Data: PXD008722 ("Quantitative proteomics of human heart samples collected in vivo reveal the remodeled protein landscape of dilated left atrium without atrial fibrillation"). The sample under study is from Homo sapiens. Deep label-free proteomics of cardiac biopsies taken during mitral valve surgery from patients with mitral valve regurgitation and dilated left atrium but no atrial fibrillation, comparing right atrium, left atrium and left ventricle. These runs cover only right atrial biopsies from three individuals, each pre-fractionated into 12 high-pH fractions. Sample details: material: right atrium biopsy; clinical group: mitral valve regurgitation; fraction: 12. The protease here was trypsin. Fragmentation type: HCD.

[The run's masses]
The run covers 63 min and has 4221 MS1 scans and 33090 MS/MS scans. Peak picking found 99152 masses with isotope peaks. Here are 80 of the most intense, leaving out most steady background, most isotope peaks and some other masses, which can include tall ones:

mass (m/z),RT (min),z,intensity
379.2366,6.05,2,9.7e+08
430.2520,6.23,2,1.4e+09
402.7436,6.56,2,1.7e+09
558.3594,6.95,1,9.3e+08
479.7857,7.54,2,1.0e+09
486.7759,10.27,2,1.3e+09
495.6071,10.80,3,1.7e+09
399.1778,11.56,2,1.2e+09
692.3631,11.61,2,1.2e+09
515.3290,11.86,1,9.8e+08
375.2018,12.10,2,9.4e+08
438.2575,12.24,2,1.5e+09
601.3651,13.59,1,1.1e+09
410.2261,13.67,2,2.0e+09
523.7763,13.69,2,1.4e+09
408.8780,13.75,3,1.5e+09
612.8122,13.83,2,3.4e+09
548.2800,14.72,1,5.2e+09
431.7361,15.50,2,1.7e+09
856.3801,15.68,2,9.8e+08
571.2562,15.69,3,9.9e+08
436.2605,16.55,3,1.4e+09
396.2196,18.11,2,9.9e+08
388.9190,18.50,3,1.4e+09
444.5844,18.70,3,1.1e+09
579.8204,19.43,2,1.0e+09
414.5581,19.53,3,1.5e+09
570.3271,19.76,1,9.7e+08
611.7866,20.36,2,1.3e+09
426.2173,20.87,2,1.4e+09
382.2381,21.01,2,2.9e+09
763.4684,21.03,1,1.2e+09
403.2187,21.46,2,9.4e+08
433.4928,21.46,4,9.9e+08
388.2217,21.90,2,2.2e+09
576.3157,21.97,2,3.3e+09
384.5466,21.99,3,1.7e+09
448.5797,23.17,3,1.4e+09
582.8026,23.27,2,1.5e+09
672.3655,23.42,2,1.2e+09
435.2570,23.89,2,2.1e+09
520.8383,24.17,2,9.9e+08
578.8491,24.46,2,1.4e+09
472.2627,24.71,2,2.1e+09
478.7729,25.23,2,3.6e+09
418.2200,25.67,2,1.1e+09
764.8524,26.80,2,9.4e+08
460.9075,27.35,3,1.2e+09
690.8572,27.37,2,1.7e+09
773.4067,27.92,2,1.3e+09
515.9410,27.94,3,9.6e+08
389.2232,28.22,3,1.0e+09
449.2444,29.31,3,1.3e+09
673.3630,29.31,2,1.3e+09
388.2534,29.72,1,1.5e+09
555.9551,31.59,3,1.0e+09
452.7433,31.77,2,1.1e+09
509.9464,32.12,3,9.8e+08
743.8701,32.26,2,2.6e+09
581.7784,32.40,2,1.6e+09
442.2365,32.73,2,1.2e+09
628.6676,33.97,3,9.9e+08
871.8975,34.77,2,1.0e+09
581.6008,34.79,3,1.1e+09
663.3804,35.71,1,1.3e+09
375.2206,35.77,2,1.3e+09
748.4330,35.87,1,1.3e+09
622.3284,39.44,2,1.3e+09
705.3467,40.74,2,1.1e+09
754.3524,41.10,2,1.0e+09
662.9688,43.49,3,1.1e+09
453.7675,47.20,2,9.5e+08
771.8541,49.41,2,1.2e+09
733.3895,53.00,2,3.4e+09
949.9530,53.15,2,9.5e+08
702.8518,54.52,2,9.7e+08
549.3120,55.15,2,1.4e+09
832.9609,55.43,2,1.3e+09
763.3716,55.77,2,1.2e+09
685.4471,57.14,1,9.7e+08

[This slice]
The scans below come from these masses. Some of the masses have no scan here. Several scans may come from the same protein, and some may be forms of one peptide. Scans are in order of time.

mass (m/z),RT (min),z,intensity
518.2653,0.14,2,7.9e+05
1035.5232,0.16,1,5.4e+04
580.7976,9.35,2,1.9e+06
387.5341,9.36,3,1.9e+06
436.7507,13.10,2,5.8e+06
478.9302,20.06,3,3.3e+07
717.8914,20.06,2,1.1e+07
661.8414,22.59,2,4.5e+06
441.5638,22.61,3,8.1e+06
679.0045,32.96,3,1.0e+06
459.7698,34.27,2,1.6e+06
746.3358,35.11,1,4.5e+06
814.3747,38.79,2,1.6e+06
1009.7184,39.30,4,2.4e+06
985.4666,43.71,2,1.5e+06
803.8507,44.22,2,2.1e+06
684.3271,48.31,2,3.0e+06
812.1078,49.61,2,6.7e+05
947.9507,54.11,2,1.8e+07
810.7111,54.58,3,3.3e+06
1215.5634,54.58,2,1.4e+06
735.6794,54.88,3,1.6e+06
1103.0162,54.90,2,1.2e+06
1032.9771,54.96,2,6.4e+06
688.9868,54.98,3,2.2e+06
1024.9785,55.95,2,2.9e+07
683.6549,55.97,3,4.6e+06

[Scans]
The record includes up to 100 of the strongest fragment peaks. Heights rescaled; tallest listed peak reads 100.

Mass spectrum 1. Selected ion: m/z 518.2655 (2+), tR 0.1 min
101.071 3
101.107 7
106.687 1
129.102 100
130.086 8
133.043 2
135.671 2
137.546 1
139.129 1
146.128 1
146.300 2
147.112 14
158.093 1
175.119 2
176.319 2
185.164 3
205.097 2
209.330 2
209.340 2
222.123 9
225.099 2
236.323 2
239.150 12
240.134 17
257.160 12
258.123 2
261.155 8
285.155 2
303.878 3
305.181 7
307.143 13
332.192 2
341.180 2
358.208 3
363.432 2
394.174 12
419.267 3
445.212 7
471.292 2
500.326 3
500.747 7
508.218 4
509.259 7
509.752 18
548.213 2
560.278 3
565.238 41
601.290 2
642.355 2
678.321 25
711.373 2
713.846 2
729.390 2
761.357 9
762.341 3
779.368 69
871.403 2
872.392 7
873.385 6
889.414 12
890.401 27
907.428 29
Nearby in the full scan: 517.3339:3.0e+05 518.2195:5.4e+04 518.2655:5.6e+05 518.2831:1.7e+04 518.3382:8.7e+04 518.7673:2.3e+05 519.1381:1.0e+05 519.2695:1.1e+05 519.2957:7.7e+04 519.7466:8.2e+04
Possible sequences: {"KQTIGNSC[+57.0215]K": "99%"}
Annotation: y(1)-H2O 129.102, y(7) 779.368, y(5) 565.238, y(8) 907.428, y(8)-NH3 890.401, y(6) 678.321, precursor-NH3++ 509.752, b(2)-NH3 240.134, y(1) 147.112, y(2) 307.143, y(3) 394.174, b(2) 257.160, b(2)-H2O 239.150, b(8) 889.414, y(7)-H2O 761.357, y(1)-NH3 130.086, precursor-H2O++ 509.259, b(8)++ 445.212, a(1) 101.107, b(8)-NH3 872.392, y(4) 508.218, immonium Q 101.071, b(3) 358.208, y(7)-NH3 762.341, b(6) 642.355, b(7)-H2O 711.373, b(8)-H2O 871.403, internal-IGN 285.155, b(7) 729.390, immonium C(cam) 133.043, b(3)-NH3 341.180, y(5)-NH3 548.213, b(4) 471.292

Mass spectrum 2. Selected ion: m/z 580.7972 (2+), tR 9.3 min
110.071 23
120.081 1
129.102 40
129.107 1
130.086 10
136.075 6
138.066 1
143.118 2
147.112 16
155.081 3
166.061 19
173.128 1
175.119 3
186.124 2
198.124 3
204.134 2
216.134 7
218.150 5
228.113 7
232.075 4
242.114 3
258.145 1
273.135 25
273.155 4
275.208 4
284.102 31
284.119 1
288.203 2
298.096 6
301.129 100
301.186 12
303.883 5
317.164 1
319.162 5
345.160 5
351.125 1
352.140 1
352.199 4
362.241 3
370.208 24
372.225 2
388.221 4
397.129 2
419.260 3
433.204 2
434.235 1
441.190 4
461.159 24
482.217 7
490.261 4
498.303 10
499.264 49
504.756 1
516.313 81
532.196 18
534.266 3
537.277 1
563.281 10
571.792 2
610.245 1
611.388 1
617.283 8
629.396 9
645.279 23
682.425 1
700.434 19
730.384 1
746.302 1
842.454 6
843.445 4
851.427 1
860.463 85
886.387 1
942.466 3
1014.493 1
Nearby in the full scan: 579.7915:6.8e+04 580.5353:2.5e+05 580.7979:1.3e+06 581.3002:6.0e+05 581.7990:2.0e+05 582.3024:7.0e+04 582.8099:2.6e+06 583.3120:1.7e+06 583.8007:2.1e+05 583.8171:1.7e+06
Possible sequences: {"YHC[+57.0215]AIPGSKK": "99%"}
Annotation: b(2) 301.129, y(8) 860.463, y(5) 516.313, y(9)++ 499.264, y(1)-H2O 129.102, a(2) 273.135, internal-PGSK 370.208, b(3) 461.159, immonium H 110.071, b(5) 645.279, y(7) 700.434, b(4) 532.196, y(1) 147.112, y(1)-NH3 130.086, y(5)-H2O 498.303, y(6) 629.396, a(5) 617.283, internal-HC[+57.0215]AI 482.217, internal-SK 216.134, internal-HC[+57.0215] 298.096, immonium Y 136.075, y(8)-H2O 842.454, internal-C[+57.0215]AI 345.160, y(2) 275.208, y(8)-NH3 843.445, internal-GSK 273.155, internal-C[+57.0215]A 232.075, y(9)-H2O++ 490.261, internal-PG 155.081, internal-SK-H2O 198.124, y(3) 362.241, internal-PGS 242.114, y(4) 419.260, precursor-H2O++ 571.792, y(7)-H2O 682.425, y(6)-H2O 611.388, b(8) 886.387

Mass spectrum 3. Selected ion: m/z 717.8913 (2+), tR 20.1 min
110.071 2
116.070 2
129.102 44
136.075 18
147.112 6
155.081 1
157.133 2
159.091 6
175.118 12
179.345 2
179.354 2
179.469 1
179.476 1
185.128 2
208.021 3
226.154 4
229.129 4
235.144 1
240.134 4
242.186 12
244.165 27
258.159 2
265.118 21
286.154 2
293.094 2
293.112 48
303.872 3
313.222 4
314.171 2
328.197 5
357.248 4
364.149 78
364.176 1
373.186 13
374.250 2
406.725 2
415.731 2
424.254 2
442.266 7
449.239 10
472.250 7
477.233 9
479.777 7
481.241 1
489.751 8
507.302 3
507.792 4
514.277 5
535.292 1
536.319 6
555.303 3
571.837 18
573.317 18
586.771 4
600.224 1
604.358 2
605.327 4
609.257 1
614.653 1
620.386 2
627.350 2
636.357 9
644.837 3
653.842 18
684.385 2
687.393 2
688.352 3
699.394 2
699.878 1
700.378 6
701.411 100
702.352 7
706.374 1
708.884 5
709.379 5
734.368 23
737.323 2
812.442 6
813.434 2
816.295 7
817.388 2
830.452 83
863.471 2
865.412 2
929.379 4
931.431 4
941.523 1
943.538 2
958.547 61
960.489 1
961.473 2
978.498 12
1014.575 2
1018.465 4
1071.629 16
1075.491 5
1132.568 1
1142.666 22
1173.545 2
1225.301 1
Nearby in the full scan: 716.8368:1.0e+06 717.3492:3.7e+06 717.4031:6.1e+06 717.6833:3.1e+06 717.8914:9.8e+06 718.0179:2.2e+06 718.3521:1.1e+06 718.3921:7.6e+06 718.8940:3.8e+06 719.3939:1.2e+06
Possible sequences: {"YEALKEPMVARK": "99%"}
Annotation: y(6) 701.411, y(7) 830.452, b(3) 364.149, y(8) 958.547, b(2) 293.112, y(1)-H2O 129.102, b(6) 734.368, y(10) 1142.666, a(2) 265.118, immonium Y 136.075, y(10)++ 571.837, y(9) 1071.629, a(4) 449.239, b(4) 477.233, y(11)++ 636.357, y(8)++ 479.777, internal-EALK 442.266, y(1) 147.112, y(9)++ 536.319, y(7)-H2O 812.442, precursor-NH3++ 709.379, precursor-H2O++ 708.884, internal-ALK 313.222, b(5) 605.327, b(11)++ 644.837, internal-PMVAR 555.303, internal-AL-CO 157.133, y(7)-NH3 813.434, y(7)-H2O++ 406.725, internal-AL 185.128, y(5) 604.358, y(3) 374.250, y(11)-H2O++ 627.350, y(7)++ 415.731, y(6)-NH3 684.385, internal-EAL 314.171, y(8)-NH3 941.523, a(6) 706.374, b(10) 1132.568
Looks chimeric with: IKQHLENDPGSNEDTDIPK, charge 3, m/z 717.35; its peaks: b(2) 242.186, y(2) 244.165, y(3) 357.248, b(4) 507.302, b(5) 620.386, y(6) 688.352, y(7) 817.388, b(7) 863.471, y(8) 931.431, b(8) 978.498, y(9) 1018.465, y(10) 1075.491

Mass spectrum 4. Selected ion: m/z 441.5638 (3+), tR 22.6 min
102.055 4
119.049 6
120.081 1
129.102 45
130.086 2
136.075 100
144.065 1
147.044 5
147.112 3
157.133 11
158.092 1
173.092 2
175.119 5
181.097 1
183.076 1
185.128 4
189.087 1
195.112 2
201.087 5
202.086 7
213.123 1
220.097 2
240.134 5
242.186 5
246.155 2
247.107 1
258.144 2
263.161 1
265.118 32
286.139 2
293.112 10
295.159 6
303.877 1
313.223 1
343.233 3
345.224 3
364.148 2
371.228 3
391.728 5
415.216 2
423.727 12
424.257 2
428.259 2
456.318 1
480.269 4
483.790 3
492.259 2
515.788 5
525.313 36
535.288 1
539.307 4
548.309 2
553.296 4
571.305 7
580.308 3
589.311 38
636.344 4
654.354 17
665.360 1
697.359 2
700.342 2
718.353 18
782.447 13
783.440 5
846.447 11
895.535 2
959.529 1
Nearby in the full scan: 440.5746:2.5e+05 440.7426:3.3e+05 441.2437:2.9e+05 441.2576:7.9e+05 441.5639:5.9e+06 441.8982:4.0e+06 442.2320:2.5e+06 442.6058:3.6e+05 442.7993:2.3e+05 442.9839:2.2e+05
Against scan 3, the neutral mass is about 112.10 Da lighter. Recurring here: that scan's b(2) and b(3). Shifted by that mass, divided by the ion's charge: that scan's y(5) to 492.259 (y(4) here), y(6) to 589.311 (y(5) here), y(7) to 718.353 (y(6) here), y(8) to 846.447 (y(7) here), y(8)++ to 423.727 (y(7)++ here).
Possible sequences: {"YEALKEPM[+15.9949]VAR": "99%"}
Annotation: immonium Y 136.075, y(5) 589.311, y(5)-CH4SO 525.313, a(2) 265.118, y(6) 718.353, y(6)-CH4SO 654.354, y(7)-CH4SO 782.447, y(7)++ 423.727, y(7) 846.447, internal-AL-CO 157.133, b(2) 293.112, y(10)-H2O++ 571.305, y(5)++ 295.159, internal-LK 242.186, y(9)++ 515.788, internal-KE-H2O 240.134, y(1) 175.119, internal-EA 201.087, y(7)-CH4SO++ 391.728, immonium E 102.055, internal-AL 185.128, y(8)++ 480.269, y(3) 345.224, y(9)-CH4SO++ 483.790, internal-LKE 371.228, y(10)++ 580.308, y(10)-CH4SO++ 548.309, y(2) 246.155, y(6)-H2O 700.342, internal-EA-CO 173.092, y(4)-CH4SO 428.259, internal-KE 258.144, y(7)-NH3++ 415.216, y(8)-CH4SO 895.535, b(3) 364.148, y(4) 492.259, y(5)-CH4SO++ 263.161, internal-ALK 313.223, internal-EA-H2O 183.076, y(1)-NH3 158.092, y(8) 959.529

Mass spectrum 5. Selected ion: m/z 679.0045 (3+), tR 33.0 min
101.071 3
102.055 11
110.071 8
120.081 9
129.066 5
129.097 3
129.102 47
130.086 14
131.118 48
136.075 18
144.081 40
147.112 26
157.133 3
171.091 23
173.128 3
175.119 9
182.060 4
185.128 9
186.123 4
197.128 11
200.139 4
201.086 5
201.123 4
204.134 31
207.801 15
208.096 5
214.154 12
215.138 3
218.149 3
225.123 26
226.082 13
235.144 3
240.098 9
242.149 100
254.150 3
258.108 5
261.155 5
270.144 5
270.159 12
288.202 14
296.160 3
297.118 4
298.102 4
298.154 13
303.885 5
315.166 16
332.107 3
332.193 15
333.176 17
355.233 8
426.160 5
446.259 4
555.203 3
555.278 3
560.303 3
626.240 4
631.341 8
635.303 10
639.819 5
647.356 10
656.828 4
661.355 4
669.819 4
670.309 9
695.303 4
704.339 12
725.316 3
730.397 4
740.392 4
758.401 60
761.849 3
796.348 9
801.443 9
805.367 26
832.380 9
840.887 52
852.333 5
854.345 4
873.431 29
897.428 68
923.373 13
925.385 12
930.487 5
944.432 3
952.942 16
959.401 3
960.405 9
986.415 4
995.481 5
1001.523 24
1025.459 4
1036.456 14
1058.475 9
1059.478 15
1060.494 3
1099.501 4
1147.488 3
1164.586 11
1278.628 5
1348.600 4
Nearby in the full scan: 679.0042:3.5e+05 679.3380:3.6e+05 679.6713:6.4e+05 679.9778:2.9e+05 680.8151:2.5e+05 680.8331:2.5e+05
Possible sequences: {"LQIASDENYKDPTNLQ[+0.9840]GK": "95%"}
Annotation: b(2) 242.149, y(16)++ 897.428, y(7) 758.401, y(15)++ 840.887, y(1)-H2O 129.102, y(2) 204.134, y(8) 873.431, b(2)-NH3 225.123, y(1) 147.112, y(14)++ 805.367, y(9) 1001.523, immonium Y 136.075, y(3) 333.176, y(17)-NH3++ 952.942, y(3)-H2O 315.166, y(1)-NH3 130.086, a(2) 214.154, y(12)++ 704.339, immonium E 102.055, y(10) 1164.586, y(15)-NH3++ 832.380, internal-IA 185.128, b(3) 355.233, y(11)++ 639.819, y(11) 1278.628, y(6) 661.355, y(7)-H2O 740.392, y(2)-H2O 186.123, y(4) 446.259, y(13)++ 761.849, internal-IA-CO 157.133, y(5) 560.303, immonium Q 101.071, internal-PTNLQ[+0.9840] 555.278, internal-SDE 332.107

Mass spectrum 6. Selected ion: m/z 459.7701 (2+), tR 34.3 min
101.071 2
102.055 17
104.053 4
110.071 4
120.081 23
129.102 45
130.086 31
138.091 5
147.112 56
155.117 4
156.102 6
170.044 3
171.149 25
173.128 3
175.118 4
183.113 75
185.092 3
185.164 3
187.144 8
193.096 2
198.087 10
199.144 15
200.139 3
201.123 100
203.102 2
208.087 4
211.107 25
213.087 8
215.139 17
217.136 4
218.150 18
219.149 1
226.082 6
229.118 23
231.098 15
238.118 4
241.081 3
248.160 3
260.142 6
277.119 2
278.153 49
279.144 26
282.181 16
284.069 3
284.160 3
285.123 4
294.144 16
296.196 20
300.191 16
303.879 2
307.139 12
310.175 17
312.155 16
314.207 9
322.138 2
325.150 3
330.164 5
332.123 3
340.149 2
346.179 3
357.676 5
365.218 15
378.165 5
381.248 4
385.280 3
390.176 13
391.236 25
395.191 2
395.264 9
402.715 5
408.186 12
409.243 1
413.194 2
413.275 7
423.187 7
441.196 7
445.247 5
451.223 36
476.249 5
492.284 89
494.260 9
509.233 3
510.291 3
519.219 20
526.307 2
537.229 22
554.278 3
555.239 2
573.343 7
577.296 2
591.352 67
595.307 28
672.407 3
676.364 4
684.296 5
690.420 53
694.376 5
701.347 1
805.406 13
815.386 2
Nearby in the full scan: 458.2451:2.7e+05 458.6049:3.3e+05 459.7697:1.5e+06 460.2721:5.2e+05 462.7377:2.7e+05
Possible sequences: {"EVVVTLMK": "99%"}
Annotation: a(2) 201.123, y(4) 492.284, y(5) 591.352, y(1) 147.112, y(6) 690.420, y(2) 278.153, y(1)-H2O 129.102, y(1)-NH3 130.086, b(2)-H2O 211.107, internal-VV-CO 171.149, y(3) 391.236, b(2) 229.118, internal-VTL-H2O 296.196, b(3)-H2O 310.175, a(1) 102.055, internal-TL 215.139, a(3) 300.191, internal-VV 199.144, internal-VTL 314.207, internal-TL-CO 187.144, y(5)-H2O 573.343, internal-VVTL 413.275, y(2)-H2O 260.142, internal-VTLM 445.247, immonium M 104.053, internal-TLM 346.179, b(5)-H2O 510.291, y(6)-H2O 672.407, b(4)-H2O 409.243

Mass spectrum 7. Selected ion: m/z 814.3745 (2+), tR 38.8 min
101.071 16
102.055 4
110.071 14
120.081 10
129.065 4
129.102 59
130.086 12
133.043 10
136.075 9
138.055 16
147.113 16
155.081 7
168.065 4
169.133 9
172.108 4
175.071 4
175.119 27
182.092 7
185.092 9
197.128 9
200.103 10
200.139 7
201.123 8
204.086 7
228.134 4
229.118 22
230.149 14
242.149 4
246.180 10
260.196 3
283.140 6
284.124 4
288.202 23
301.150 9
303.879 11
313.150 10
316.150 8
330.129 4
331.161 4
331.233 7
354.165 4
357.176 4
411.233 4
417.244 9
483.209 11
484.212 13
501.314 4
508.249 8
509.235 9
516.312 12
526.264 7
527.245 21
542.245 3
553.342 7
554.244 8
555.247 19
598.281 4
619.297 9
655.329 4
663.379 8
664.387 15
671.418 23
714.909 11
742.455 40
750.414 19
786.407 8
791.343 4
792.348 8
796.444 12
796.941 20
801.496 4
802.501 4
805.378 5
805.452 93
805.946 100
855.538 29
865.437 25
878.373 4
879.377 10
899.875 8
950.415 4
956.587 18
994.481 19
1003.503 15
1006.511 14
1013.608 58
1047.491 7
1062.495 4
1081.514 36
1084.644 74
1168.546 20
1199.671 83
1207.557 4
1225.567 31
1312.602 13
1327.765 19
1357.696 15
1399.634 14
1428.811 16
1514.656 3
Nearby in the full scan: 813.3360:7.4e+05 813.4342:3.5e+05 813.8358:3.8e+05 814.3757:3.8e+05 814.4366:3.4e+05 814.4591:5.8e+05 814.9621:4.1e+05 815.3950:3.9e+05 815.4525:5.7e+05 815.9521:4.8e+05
Possible sequences: {"LN[+0.9840]SSGSSEDSFVEIR": "99%"}
Annotation: y(9) 1081.514, y(11) 1225.567, y(1) 175.119, y(7) 865.437, y(2) 288.202, b(2) 229.118, y(10) 1168.546, y(6) 750.414, y(8) 994.481, y(13) 1399.634, y(12) 1312.602, y(4) 516.312, immonium F 120.081, y(3) 417.244, a(2) 201.123, y(5) 663.379, b(3) 316.150, y(11)-H2O 1207.557, immonium E 102.055, y(14) 1514.656

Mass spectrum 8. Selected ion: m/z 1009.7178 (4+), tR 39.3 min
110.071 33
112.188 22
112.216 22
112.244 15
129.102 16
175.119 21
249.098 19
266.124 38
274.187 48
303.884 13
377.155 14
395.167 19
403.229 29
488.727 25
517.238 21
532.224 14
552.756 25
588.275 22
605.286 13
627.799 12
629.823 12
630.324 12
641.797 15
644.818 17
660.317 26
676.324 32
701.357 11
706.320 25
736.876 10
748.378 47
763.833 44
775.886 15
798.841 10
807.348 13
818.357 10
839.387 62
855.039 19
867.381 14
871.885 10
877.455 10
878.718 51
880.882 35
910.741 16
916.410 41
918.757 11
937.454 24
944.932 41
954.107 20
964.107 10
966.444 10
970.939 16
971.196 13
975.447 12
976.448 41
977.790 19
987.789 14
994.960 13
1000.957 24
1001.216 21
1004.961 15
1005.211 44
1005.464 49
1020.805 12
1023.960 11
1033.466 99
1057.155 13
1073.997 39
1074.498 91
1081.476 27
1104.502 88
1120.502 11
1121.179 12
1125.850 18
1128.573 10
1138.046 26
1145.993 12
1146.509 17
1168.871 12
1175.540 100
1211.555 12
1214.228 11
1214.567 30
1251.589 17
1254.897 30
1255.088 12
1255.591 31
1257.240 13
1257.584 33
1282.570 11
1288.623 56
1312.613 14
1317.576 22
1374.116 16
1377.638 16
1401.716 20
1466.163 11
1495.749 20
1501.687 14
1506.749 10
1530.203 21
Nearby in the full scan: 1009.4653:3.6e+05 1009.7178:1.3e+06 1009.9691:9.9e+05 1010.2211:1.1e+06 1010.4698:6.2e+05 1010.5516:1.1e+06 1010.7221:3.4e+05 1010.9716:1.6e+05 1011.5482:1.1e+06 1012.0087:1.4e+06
Possible sequences: {"HQEHKGEIDAHEDSFKSADESGQALLAAGHYASDEVR at M+1": "99%"}
Annotation: y(11) 1175.540, y(9) 1033.466, b(9) 1074.498, y(10) 1104.502, y(7) 839.387, y(12) 1288.623, b(24)+++ 878.718, precursor-NH3++++ isotope 1005.464, y(2) 274.187, b(13)++ 763.833, precursor-NH3++++ 1005.211, b(16)++ 944.932, y(8) 976.448, b(25)+++ 916.410, y(21)++ 1073.997, b(2) 266.124, b(15)++ 880.882, immonium H 110.071, y(35)+++ isotope 1257.584, y(6) 676.324, y(24)++ isotope 1255.591, y(34)+++ isotope 1214.567, y(3) 403.229, b(19)++ 1081.476, b(5) 660.317, y(22)++ 1138.046, b(12)++ 706.320, y(10)++ 552.756, y(8)++ 488.727, y(18)++ 937.454, y(11)++ 588.275, b(24)++ 1317.576, y(9)++ 517.238, b(29)++ 1530.203, y(1) 175.119, y(13) 1401.716, b(26)+++ 954.107, b(3) 395.167, b(23)+++ 855.039, b(2)-NH3 249.098, b(27)+++ 977.790, y(32)+++ 1125.850, y(12)++ 644.818, b(25)++ 1374.116, b(11)++ 641.797, precursor-H2O++++ 1004.961, y(25)++ 1312.613, b(3)-H2O 377.155, b(28)++ 1501.687, b(4) 532.224, y(28)+++ 987.789, y(5) 605.286, b(14)++ 807.348, y(19)++ 994.960, y(35)+++ 1257.240, y(24)++ 1255.088, b(20)++ 1145.993, b(34)+++ 1211.555, b(27)++ 1466.163, b(18)++ 1023.960, y(13)++ 701.357, b(31)+++ 1120.502, y(34)+++ 1214.228, b(15)-H2O++ 871.885, y(27)+++ 964.107, b(14)-NH3++ 798.841, y(14)++ 736.876

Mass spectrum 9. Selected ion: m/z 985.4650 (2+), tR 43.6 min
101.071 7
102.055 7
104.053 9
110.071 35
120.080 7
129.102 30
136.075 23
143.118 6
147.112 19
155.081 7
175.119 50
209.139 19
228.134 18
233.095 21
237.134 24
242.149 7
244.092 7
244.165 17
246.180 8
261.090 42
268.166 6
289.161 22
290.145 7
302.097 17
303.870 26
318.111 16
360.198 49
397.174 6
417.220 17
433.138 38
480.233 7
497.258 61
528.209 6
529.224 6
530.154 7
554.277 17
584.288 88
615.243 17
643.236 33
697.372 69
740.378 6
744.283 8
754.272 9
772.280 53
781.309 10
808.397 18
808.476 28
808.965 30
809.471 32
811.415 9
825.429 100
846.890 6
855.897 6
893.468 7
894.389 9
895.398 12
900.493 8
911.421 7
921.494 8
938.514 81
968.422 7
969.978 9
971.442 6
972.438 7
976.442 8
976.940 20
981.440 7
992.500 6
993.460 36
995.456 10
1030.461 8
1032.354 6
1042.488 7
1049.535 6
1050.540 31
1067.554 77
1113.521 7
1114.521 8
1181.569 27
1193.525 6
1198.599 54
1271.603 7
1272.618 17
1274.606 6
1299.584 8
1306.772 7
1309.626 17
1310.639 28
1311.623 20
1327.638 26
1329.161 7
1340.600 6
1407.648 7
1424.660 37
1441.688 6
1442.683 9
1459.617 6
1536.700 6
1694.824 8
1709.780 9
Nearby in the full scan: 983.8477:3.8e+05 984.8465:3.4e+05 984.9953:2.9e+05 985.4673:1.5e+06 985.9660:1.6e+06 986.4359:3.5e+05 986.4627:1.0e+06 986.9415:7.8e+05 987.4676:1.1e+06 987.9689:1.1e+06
Possible sequences: {"MEGDLN[+0.9840]EIEIQLSHANR": "90%"}
Annotation: y(7) 825.429, y(5) 584.288, y(8) 938.514, y(9) 1067.554, y(6) 697.372, y(4) 497.258, b(7)-H2O 772.280, y(1) 175.119, y(3) 360.198, b(2) 261.090, b(4) 433.138, immonium H 110.071, b(6)-H2O 643.236, y(9)-NH3 1050.540, y(2) 289.161, a(2) 233.095, y(7)-NH3 808.397, internal-EGD 302.097, b(3) 318.111, immonium M 104.053, y(8)-NH3 921.494, immonium Q 101.071, internal-IQ 242.149, immonium E 102.055, y(4)-NH3 480.233, b(5)-H2O 528.209

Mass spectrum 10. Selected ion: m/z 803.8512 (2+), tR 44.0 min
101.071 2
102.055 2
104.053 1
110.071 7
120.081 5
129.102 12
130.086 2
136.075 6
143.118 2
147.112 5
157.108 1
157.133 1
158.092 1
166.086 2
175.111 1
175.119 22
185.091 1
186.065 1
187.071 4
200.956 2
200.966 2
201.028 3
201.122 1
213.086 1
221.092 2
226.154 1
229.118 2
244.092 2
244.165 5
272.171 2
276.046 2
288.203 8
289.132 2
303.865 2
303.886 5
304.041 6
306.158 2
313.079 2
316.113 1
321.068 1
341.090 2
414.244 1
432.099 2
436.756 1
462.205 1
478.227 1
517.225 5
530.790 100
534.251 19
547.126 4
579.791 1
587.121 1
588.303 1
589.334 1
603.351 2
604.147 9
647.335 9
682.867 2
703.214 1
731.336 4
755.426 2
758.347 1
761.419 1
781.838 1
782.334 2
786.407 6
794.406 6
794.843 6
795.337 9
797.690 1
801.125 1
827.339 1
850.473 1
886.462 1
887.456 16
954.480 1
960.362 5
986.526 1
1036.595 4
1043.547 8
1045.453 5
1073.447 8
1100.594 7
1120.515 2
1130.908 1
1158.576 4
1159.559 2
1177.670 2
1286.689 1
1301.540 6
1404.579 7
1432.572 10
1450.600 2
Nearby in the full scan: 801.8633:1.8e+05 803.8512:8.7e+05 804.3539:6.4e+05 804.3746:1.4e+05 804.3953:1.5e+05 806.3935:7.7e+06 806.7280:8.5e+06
Possible sequences: {"C[+39.9949]C[+57.0215]QDGVTRLPMMR": "90%"}
Annotation: y(9)++ 530.790, y(1) 175.119, y(4) 534.251, y(7)-NH3 887.456, b(12) 1432.572, b(5) 604.147, y(5) 647.335, precursor-NH3++ 795.337, b(9) 1073.447, y(9)-NH3 1043.547, a(12) 1404.579, b(11) 1301.540, b(2) 304.041, precursor-H2O++ 794.843, y(6)-NH3 786.407, b(8) 960.362, a(9) 1045.453, y(4)-NH3 517.225, y(10)-NH3 1158.576, b(4) 547.126, immonium Q 101.071, b(3) 432.099, y(2)-NH3 289.132, y(2) 306.158, internal-QD 244.092, a(2) 276.046, b(6) 703.214, y(10)++ 588.303, internal-VT 201.122, internal-GVTR 414.244, b(5)-NH3 587.121, immonium M 104.053, y(10)-NH3++ 579.791, y(8)-NH3 986.526, y(1)-H2O 157.108, y(1)-NH3 158.092

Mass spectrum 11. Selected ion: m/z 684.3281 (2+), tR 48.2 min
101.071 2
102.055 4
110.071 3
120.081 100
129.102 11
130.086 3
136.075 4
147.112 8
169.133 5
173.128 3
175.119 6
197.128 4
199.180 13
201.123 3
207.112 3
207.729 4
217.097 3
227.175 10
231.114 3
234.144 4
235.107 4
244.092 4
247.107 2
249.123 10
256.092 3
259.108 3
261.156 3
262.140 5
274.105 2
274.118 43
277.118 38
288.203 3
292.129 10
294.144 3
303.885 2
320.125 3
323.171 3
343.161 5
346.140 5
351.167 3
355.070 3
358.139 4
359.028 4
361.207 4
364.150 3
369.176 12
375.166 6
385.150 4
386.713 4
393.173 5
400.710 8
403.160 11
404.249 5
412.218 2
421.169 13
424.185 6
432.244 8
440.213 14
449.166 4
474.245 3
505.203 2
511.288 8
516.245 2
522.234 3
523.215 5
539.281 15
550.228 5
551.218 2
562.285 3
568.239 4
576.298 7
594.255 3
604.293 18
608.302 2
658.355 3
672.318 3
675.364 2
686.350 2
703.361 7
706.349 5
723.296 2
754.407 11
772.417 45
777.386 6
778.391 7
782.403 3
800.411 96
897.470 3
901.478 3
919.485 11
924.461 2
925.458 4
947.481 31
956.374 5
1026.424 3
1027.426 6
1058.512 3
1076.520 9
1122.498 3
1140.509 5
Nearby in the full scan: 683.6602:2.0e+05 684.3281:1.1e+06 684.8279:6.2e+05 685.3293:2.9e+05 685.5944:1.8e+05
Possible sequences: {"GSFEFPVGDAVS[+27.9949]K": "90%"}
Annotation: immonium F 120.081, y(8) 800.411, b(3)-H2O 274.118, internal-FE 277.118, y(9) 947.481, y(6) 604.293, internal-PVGDAV 539.281, internal-PVGDA 440.213, b(4) 421.169, internal-PVGD 369.176, y(1)-H2O 129.102, b(4)-H2O 403.160, internal-FE-CO 249.123, b(3) 292.129, y(10) 1076.520, y(4) 432.244, y(1) 147.112, y(8)++ 400.710, y(7) 703.361, internal-FEF 424.185, internal-SFE-H2O 346.140, internal-VGDA 343.161, b(5)-H2O 550.228, a(4) 393.173, y(2) 262.140, internal-PV-CO 169.133, b(5) 568.239, immonium E 102.055, internal-PV 197.128, internal-SF 235.107, internal-GDA 244.092, y(3) 361.207, internal-SF-CO 207.112, y(9)++ 474.245, internal-FE-H2O 259.108, internal-SFE 364.150, y(8)-H2O 782.403, y(1)-NH3 130.086, y(10)-H2O 1058.512, internal-SF-H2O 217.097

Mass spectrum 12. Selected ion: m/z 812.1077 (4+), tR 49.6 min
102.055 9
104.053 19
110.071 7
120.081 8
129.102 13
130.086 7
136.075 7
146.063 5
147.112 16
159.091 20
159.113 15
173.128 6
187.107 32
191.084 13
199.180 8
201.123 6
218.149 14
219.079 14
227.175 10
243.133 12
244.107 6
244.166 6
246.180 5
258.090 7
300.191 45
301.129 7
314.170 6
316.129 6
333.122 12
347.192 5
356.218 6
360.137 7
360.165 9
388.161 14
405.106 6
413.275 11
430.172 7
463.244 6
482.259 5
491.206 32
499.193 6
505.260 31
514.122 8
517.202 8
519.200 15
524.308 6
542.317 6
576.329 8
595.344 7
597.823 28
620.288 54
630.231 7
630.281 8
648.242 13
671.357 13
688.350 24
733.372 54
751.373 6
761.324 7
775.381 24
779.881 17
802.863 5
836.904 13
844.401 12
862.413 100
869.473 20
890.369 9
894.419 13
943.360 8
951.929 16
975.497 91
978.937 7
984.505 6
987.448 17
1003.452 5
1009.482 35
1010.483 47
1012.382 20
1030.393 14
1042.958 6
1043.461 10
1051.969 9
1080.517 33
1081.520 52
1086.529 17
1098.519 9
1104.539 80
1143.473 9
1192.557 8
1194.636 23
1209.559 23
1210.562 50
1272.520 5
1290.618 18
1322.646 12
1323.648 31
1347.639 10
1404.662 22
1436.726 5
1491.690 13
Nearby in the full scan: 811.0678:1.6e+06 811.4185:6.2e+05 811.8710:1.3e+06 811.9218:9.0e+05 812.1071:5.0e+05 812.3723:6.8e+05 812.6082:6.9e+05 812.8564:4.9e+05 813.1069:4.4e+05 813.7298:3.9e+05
Possible sequences: {"C[+39.9949]EDC[+57.0215]GKPLSIEADDNGC[+57.0215]FPLDGHVLC[+57.0215]RK": "65%", "anything else": "35%"}
Annotation: y(10)++ 597.823, y(10) 1194.636, b(9)-H2O 1012.382, y(7) 869.473, y(17)++ 987.448, y(13)++ 779.881, y(1) 147.112, y(16)++ 951.929, b(9) 1030.393, y(1)-H2O 129.102, y(14)++ 836.904, y(11)++ 671.357, y(15)++ 894.419, y(18)-NH3++ 1043.461, b(10) 1143.473, immonium E 102.055, y(18)++ 1051.969, y(4) 576.329, immonium F 120.081, b(8) 943.360, immonium H 110.071, y(1)-NH3 130.086, y(17)-NH3++ 978.937, y(18)-H2O++ 1042.958, y(8) 984.505, y(12)++ 751.373, y(3) 463.244, b(11) 1272.520

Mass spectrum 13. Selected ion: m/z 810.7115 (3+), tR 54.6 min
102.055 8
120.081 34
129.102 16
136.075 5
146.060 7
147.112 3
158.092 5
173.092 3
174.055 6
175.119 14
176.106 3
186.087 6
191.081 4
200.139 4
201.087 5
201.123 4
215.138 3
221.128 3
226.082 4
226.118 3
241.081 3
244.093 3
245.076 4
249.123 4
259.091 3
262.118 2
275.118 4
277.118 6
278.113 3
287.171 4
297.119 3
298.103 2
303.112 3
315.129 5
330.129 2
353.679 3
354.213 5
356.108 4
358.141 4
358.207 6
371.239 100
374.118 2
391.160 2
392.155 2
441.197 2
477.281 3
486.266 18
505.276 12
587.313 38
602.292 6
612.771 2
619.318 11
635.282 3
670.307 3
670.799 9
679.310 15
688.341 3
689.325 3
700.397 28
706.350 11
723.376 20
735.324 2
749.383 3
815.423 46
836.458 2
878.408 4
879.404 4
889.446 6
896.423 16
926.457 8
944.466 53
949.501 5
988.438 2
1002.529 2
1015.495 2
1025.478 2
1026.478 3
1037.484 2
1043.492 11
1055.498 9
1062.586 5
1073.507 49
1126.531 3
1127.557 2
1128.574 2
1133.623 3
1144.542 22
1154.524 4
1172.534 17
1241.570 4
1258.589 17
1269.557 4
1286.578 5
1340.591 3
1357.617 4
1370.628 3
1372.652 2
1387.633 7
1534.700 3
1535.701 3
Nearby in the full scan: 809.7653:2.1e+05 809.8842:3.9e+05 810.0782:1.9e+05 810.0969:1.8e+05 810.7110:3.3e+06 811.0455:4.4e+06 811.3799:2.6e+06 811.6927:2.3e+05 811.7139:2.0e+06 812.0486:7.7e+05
Possible sequences: {"KASAFNSW[+3.9949]FENAEEDLTDPVR": "90%"}
Annotation: y(3) 371.239, y(8) 944.466, y(9) 1073.507, y(7) 815.423, y(5) 587.313, immonium F 120.081, y(6) 700.397, y(10) 1144.542, y(4) 486.266, y(11) 1258.589, b(10) 1172.534, b(8) 896.423, b(12)++ 679.310, y(1) 175.119, b(5) 505.276, b(9) 1043.492, b(7) 706.350, b(6) 619.318, b(12)-NH3++ 670.799, y(9)-H2O 1055.498, immonium E 102.055, y(8)-H2O 926.457, y(12) 1387.633, internal-FE 277.118, b(4) 358.207, b(6)-NH3 602.292, internal-NA 186.087, internal-AE 201.087, b(11) 1286.578, y(3)-NH3 354.213, internal-ENA 315.129, y(1)-NH3 158.092, b(11)-NH3 1269.557, internal-FE-CO 249.123, internal-EN-H2O 226.082, internal-EED-H2O 356.108, b(12) 1357.617, internal-ED 245.076, b(10)-H2O 1154.524, b(8)-NH3 879.404, y(11)-NH3 1241.570, b(2) 200.139, b(3) 287.171, b(8)-H2O 878.408, internal-EE 259.091, y(13) isotope 1535.701, internal-EN 244.093, b(7)-NH3 689.325, b(11)-NH3++ 635.282, b(7)-H2O 688.341, internal-ENA-H2O 297.119, y(10)-H2O 1126.531, internal-LT 215.138, internal-AE-CO 173.092, y(13) 1534.700, b(12)-H2O++ 670.307, internal-EE-H2O 241.081, b(12)-NH3 1340.591, a(5) 477.281, internal-SW[+3.9949] 278.113, b(7)++ 353.679, internal-FEN 391.160, internal-NSW[+3.9949] 392.155, a(9) 1015.495, b(9)-H2O 1025.478, internal-FN 262.118, b(13)-NH3++ 735.324, internal-EED 374.118, internal-AEE 330.129

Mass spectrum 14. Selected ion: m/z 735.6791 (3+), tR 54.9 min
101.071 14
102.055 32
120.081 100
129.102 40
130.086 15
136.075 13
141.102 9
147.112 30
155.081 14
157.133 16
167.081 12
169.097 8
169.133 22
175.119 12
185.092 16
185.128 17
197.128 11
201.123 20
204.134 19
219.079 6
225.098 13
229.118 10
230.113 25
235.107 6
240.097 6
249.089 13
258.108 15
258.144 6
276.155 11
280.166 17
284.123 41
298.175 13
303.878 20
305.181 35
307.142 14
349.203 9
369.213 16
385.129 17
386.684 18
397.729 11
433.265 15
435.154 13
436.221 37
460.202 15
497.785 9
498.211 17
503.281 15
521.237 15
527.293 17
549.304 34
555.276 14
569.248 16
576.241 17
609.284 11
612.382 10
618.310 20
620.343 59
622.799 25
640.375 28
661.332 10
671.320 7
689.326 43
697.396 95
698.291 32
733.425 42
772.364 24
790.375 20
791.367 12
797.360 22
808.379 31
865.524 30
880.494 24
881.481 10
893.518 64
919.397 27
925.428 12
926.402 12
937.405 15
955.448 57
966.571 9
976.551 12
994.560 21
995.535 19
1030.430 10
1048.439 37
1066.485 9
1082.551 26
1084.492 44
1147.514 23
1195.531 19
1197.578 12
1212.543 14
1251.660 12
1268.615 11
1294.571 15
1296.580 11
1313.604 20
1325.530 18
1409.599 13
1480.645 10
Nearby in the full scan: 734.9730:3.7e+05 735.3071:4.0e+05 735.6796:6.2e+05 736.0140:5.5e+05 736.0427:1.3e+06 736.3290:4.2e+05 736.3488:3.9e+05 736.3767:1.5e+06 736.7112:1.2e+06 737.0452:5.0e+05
Possible sequences: {"KADC[+57.0215]TITM[+15.9949]ADSDFLALMTGK": "99%"}
Annotation: immonium F 120.081, y(6) 620.343, b(6) 689.326, y(7) 733.425, y(1)-H2O 129.102, y(4) 436.221, y(3) 305.181, y(5) 549.304, y(1) 147.112, b(8)-H2O 919.397, y(10) 1082.551, b(7)-H2O 772.364, y(8) 880.494, b(7) 790.375, y(2) 204.134, b(12) 1325.530, b(7)-H2O++ 386.684, b(5) 576.241, b(8) 937.405, y(1)-NH3 130.086, b(8)-H2O++ 460.202, internal-TM[+15.9949]AD 435.154, y(11) 1197.578, y(12) 1268.615, a(6) 661.332, b(6)-H2O 671.320

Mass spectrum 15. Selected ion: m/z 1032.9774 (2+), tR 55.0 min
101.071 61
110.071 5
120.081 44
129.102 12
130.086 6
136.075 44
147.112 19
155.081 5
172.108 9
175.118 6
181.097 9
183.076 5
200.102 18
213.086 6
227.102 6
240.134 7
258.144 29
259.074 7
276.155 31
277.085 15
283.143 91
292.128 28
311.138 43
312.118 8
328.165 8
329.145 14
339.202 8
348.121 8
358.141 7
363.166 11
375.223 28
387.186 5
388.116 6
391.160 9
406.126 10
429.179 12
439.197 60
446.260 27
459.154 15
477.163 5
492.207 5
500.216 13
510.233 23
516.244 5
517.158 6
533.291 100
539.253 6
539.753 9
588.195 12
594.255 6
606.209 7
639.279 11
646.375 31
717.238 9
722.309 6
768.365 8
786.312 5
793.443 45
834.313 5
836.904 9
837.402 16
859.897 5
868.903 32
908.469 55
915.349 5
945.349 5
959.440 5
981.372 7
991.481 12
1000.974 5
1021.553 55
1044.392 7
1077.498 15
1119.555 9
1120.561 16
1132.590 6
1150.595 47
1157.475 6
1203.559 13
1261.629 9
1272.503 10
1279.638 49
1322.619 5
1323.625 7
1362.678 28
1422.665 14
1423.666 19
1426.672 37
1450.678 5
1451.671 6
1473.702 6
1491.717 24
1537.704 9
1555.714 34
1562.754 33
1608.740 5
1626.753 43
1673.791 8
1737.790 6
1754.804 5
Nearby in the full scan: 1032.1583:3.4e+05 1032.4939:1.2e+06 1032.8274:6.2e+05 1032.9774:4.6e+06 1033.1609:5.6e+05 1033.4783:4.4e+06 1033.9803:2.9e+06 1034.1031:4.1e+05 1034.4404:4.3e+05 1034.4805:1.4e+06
Possible sequences: {"FYQAEM[+15.9949]EELDFISAVEK": "99%"}
Annotation: y(5) 533.291, a(2) 283.143, immonium Q 101.071, b(3) 439.197, y(8) 908.469, y(9) 1021.553, y(11) 1279.638, y(10) 1150.595, y(7) 793.443, immonium F 120.081, immonium Y 136.075, y(14) 1626.753, b(2) 311.138, y(12) 1426.672, y(13) 1555.714, y(14)-CH4SO 1562.754, y(15)-H2O++ 868.903, y(2) 276.155, y(6) 646.375, y(2)-H2O 258.144, y(3) 375.223, y(12)-CH4SO 1362.678, internal-YQ 292.128, y(4) 446.260, y(13)-CH4SO 1491.717, b(4) 510.233, y(1) 147.112, internal-QA 200.102, internal-EM[+15.9949] 277.085, internal-QAE 329.145, y(1)-H2O 129.102, b(5) 639.279, internal-YQA 363.166, b(10) 1272.503, internal-EM[+15.9949]E 406.126, internal-QA-CO 172.108, y(11)-H2O 1261.629, y(13)-H2O 1537.704, internal-AEM[+15.9949] 348.121, b(8) 1044.392, internal-EM[+15.9949]-H2O 259.074, y(10)-H2O 1132.590, y(1)-NH3 130.086, y(15)-NH3 1737.790, internal-EM[+15.9949]E-H2O 388.116, b(6)-CH4SO 722.309, b(9) 1157.475, precursor-CH4SO++ 1000.974, internal-YQAE 492.207, b(6) 786.312, internal-AEM[+15.9949]E 477.163, b(7) 915.349, y(15) 1754.804, y(14)-H2O 1608.740, internal-SAVE 387.186, y(16)++ 959.440

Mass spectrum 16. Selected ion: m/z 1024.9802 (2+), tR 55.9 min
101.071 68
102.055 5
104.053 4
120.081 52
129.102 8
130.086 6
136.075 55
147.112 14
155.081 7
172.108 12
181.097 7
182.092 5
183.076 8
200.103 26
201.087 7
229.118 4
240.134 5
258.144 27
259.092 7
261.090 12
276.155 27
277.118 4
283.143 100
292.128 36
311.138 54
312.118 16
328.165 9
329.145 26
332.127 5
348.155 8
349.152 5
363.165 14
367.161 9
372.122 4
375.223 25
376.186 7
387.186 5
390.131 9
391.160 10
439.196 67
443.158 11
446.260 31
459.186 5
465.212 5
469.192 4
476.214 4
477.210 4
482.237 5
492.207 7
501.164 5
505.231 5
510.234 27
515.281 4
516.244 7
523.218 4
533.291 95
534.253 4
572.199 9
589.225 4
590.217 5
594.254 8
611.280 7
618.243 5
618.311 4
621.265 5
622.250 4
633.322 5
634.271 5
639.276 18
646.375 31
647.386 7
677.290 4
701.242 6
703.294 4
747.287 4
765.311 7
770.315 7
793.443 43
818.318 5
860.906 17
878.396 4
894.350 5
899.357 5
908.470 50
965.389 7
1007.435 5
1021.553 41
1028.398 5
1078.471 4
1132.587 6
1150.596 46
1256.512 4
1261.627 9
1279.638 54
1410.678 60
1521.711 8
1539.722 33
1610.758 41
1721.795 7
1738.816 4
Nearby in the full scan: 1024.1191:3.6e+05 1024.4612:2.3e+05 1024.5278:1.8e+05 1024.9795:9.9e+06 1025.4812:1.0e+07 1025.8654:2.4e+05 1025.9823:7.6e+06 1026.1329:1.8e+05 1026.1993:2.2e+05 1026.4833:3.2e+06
Relative to scan 15, the neutral mass is about 15.99 Da lighter. The peaks in common include scan 15's y(4), y(5), y(6), y(7), y(8), y(9), y(10) and y(11). Shifted by that mass: that scan's b(6) to 770.315, b(7) to 899.357, b(8) to 1028.398, b(10) to 1256.512, y(12) to 1410.678.
Possible sequences: {"FYQAEMEELDFISAVEK": "99%"}
Annotation: a(2) 283.143, y(5) 533.291, immonium Q 101.071, b(3) 439.196, y(12) 1410.678, immonium Y 136.075, y(11) 1279.638, b(2) 311.138, immonium F 120.081, y(8) 908.470, y(10) 1150.596, y(7) 793.443, y(14) 1610.758, y(9) 1021.553, internal-YQ 292.128, y(13) 1539.722, y(6) 646.375, y(4) 446.260, y(2)-H2O 258.144, y(2) 276.155, b(4) 510.234, internal-QA 200.103, internal-QAE 329.145, y(3) 375.223, b(5) 639.276, y(15)-H2O++ 860.906, internal-YQA 363.165, y(1) 147.112, internal-EM 261.090, internal-QA-CO 172.108, internal-EME 390.131, y(11)-H2O 1261.627, y(13)-H2O 1521.711, y(1)-H2O 129.102, internal-AE-H2O 183.076, internal-YQAE 492.207, y(15)-NH3 1721.795, a(5) 611.280, internal-EE 259.092, internal-LDF 376.186, internal-AE 201.087, b(6) 770.315, y(10)-H2O 1132.587, y(1)-NH3 130.086, b(7) 899.357, internal-SAVE 387.186, b(5)-H2O 621.265, internal-AEM 332.127, b(8) 1028.398, immonium E 102.055, internal-ELDF 505.231, a(4) 482.237, internal-EME-H2O 372.122, y(15) 1738.816, internal-LD 229.118, b(10) 1256.512, immonium M 104.053, y(5)-H2O 515.281, b(5)-NH3 622.250

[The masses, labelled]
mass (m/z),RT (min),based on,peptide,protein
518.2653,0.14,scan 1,KQTIGNSC[+57.0215]K,EIF5
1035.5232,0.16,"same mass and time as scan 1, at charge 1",KQTIGNSC[+57.0215]K,EIF5
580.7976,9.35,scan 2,YHC[+57.0215]AIPGSKK,VPS13C
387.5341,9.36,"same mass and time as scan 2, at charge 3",YHC[+57.0215]AIPGSKK,VPS13C
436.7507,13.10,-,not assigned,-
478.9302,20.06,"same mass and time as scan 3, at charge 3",YEALKEPMVARK,SPTAN1
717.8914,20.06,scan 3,YEALKEPMVARK,SPTAN1
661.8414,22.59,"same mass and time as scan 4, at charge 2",YEALKEPM[+15.9949]VAR,SPTAN1
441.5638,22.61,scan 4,YEALKEPM[+15.9949]VAR,SPTAN1
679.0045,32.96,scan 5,LQIASDENYKDPTNLQ[+0.9840]GK,SPTAN1
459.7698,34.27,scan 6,EVVVTLMK,VPS13C
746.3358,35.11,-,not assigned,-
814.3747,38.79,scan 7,LN[+0.9840]SSGSSEDSFVEIR,OPTN
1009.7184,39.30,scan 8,HQEHKGEIDAHEDSFKSADESGQALLAAGHYASDEVR at M+1,SPTAN1
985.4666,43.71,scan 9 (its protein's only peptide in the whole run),MEGDLN[+0.9840]EIEIQLSHANR,MYH3 (rests on one peptide)
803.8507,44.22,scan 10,C[+39.9949]C[+57.0215]QDGVTRLPMMR,C4A (or a close relative)
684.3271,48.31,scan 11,GSFEFPVGDAVS[+27.9949]K,C4A (or a close relative)
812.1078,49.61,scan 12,C[+39.9949]EDC[+57.0215]GKPLSIEADDNGC[+57.0215]FPLDGHVLC[+57.0215]RK (uncertain),"ZYX, if the peptide is right"
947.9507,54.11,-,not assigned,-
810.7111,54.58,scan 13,KASAFNSW[+3.9949]FENAEEDLTDPVR,SPTAN1
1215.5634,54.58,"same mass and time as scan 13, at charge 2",KASAFNSW[+3.9949]FENAEEDLTDPVR,SPTAN1
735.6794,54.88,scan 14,KADC[+57.0215]TITM[+15.9949]ADSDFLALMTGK,SCP2
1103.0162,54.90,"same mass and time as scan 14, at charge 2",KADC[+57.0215]TITM[+15.9949]ADSDFLALMTGK,SCP2
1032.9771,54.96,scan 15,FYQAEM[+15.9949]EELDFISAVEK,SERPINB6
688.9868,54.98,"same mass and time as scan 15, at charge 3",FYQAEM[+15.9949]EELDFISAVEK,SERPINB6
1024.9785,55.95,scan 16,FYQAEMEELDFISAVEK,SERPINB6
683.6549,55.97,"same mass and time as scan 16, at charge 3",FYQAEMEELDFISAVEK,SERPINB6

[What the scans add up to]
- Scans 2 and 6: 2 peptides of Intermembrane lipid transfer protein VPS13C (VPS13C, Q709C8). These scans cover residues 1433-1440 and 3634-3643 of its 3753 residues.
- Scans 3, 4, 5, 8 and 13: 5 peptides of Spectrin alpha chain, non-erythrocytic 1 (SPTAN1, Q13813). These scans cover residues 64-81, 403-439, 766-777 and 2099-2119 of its 2472 residues.
- Scans 10 and 11: 2 peptides of Complement C4-A (C4A, P0C0L4). These scans cover residues 702-714 and 917-929 of its 1744 residues. Each could also come from a close relative.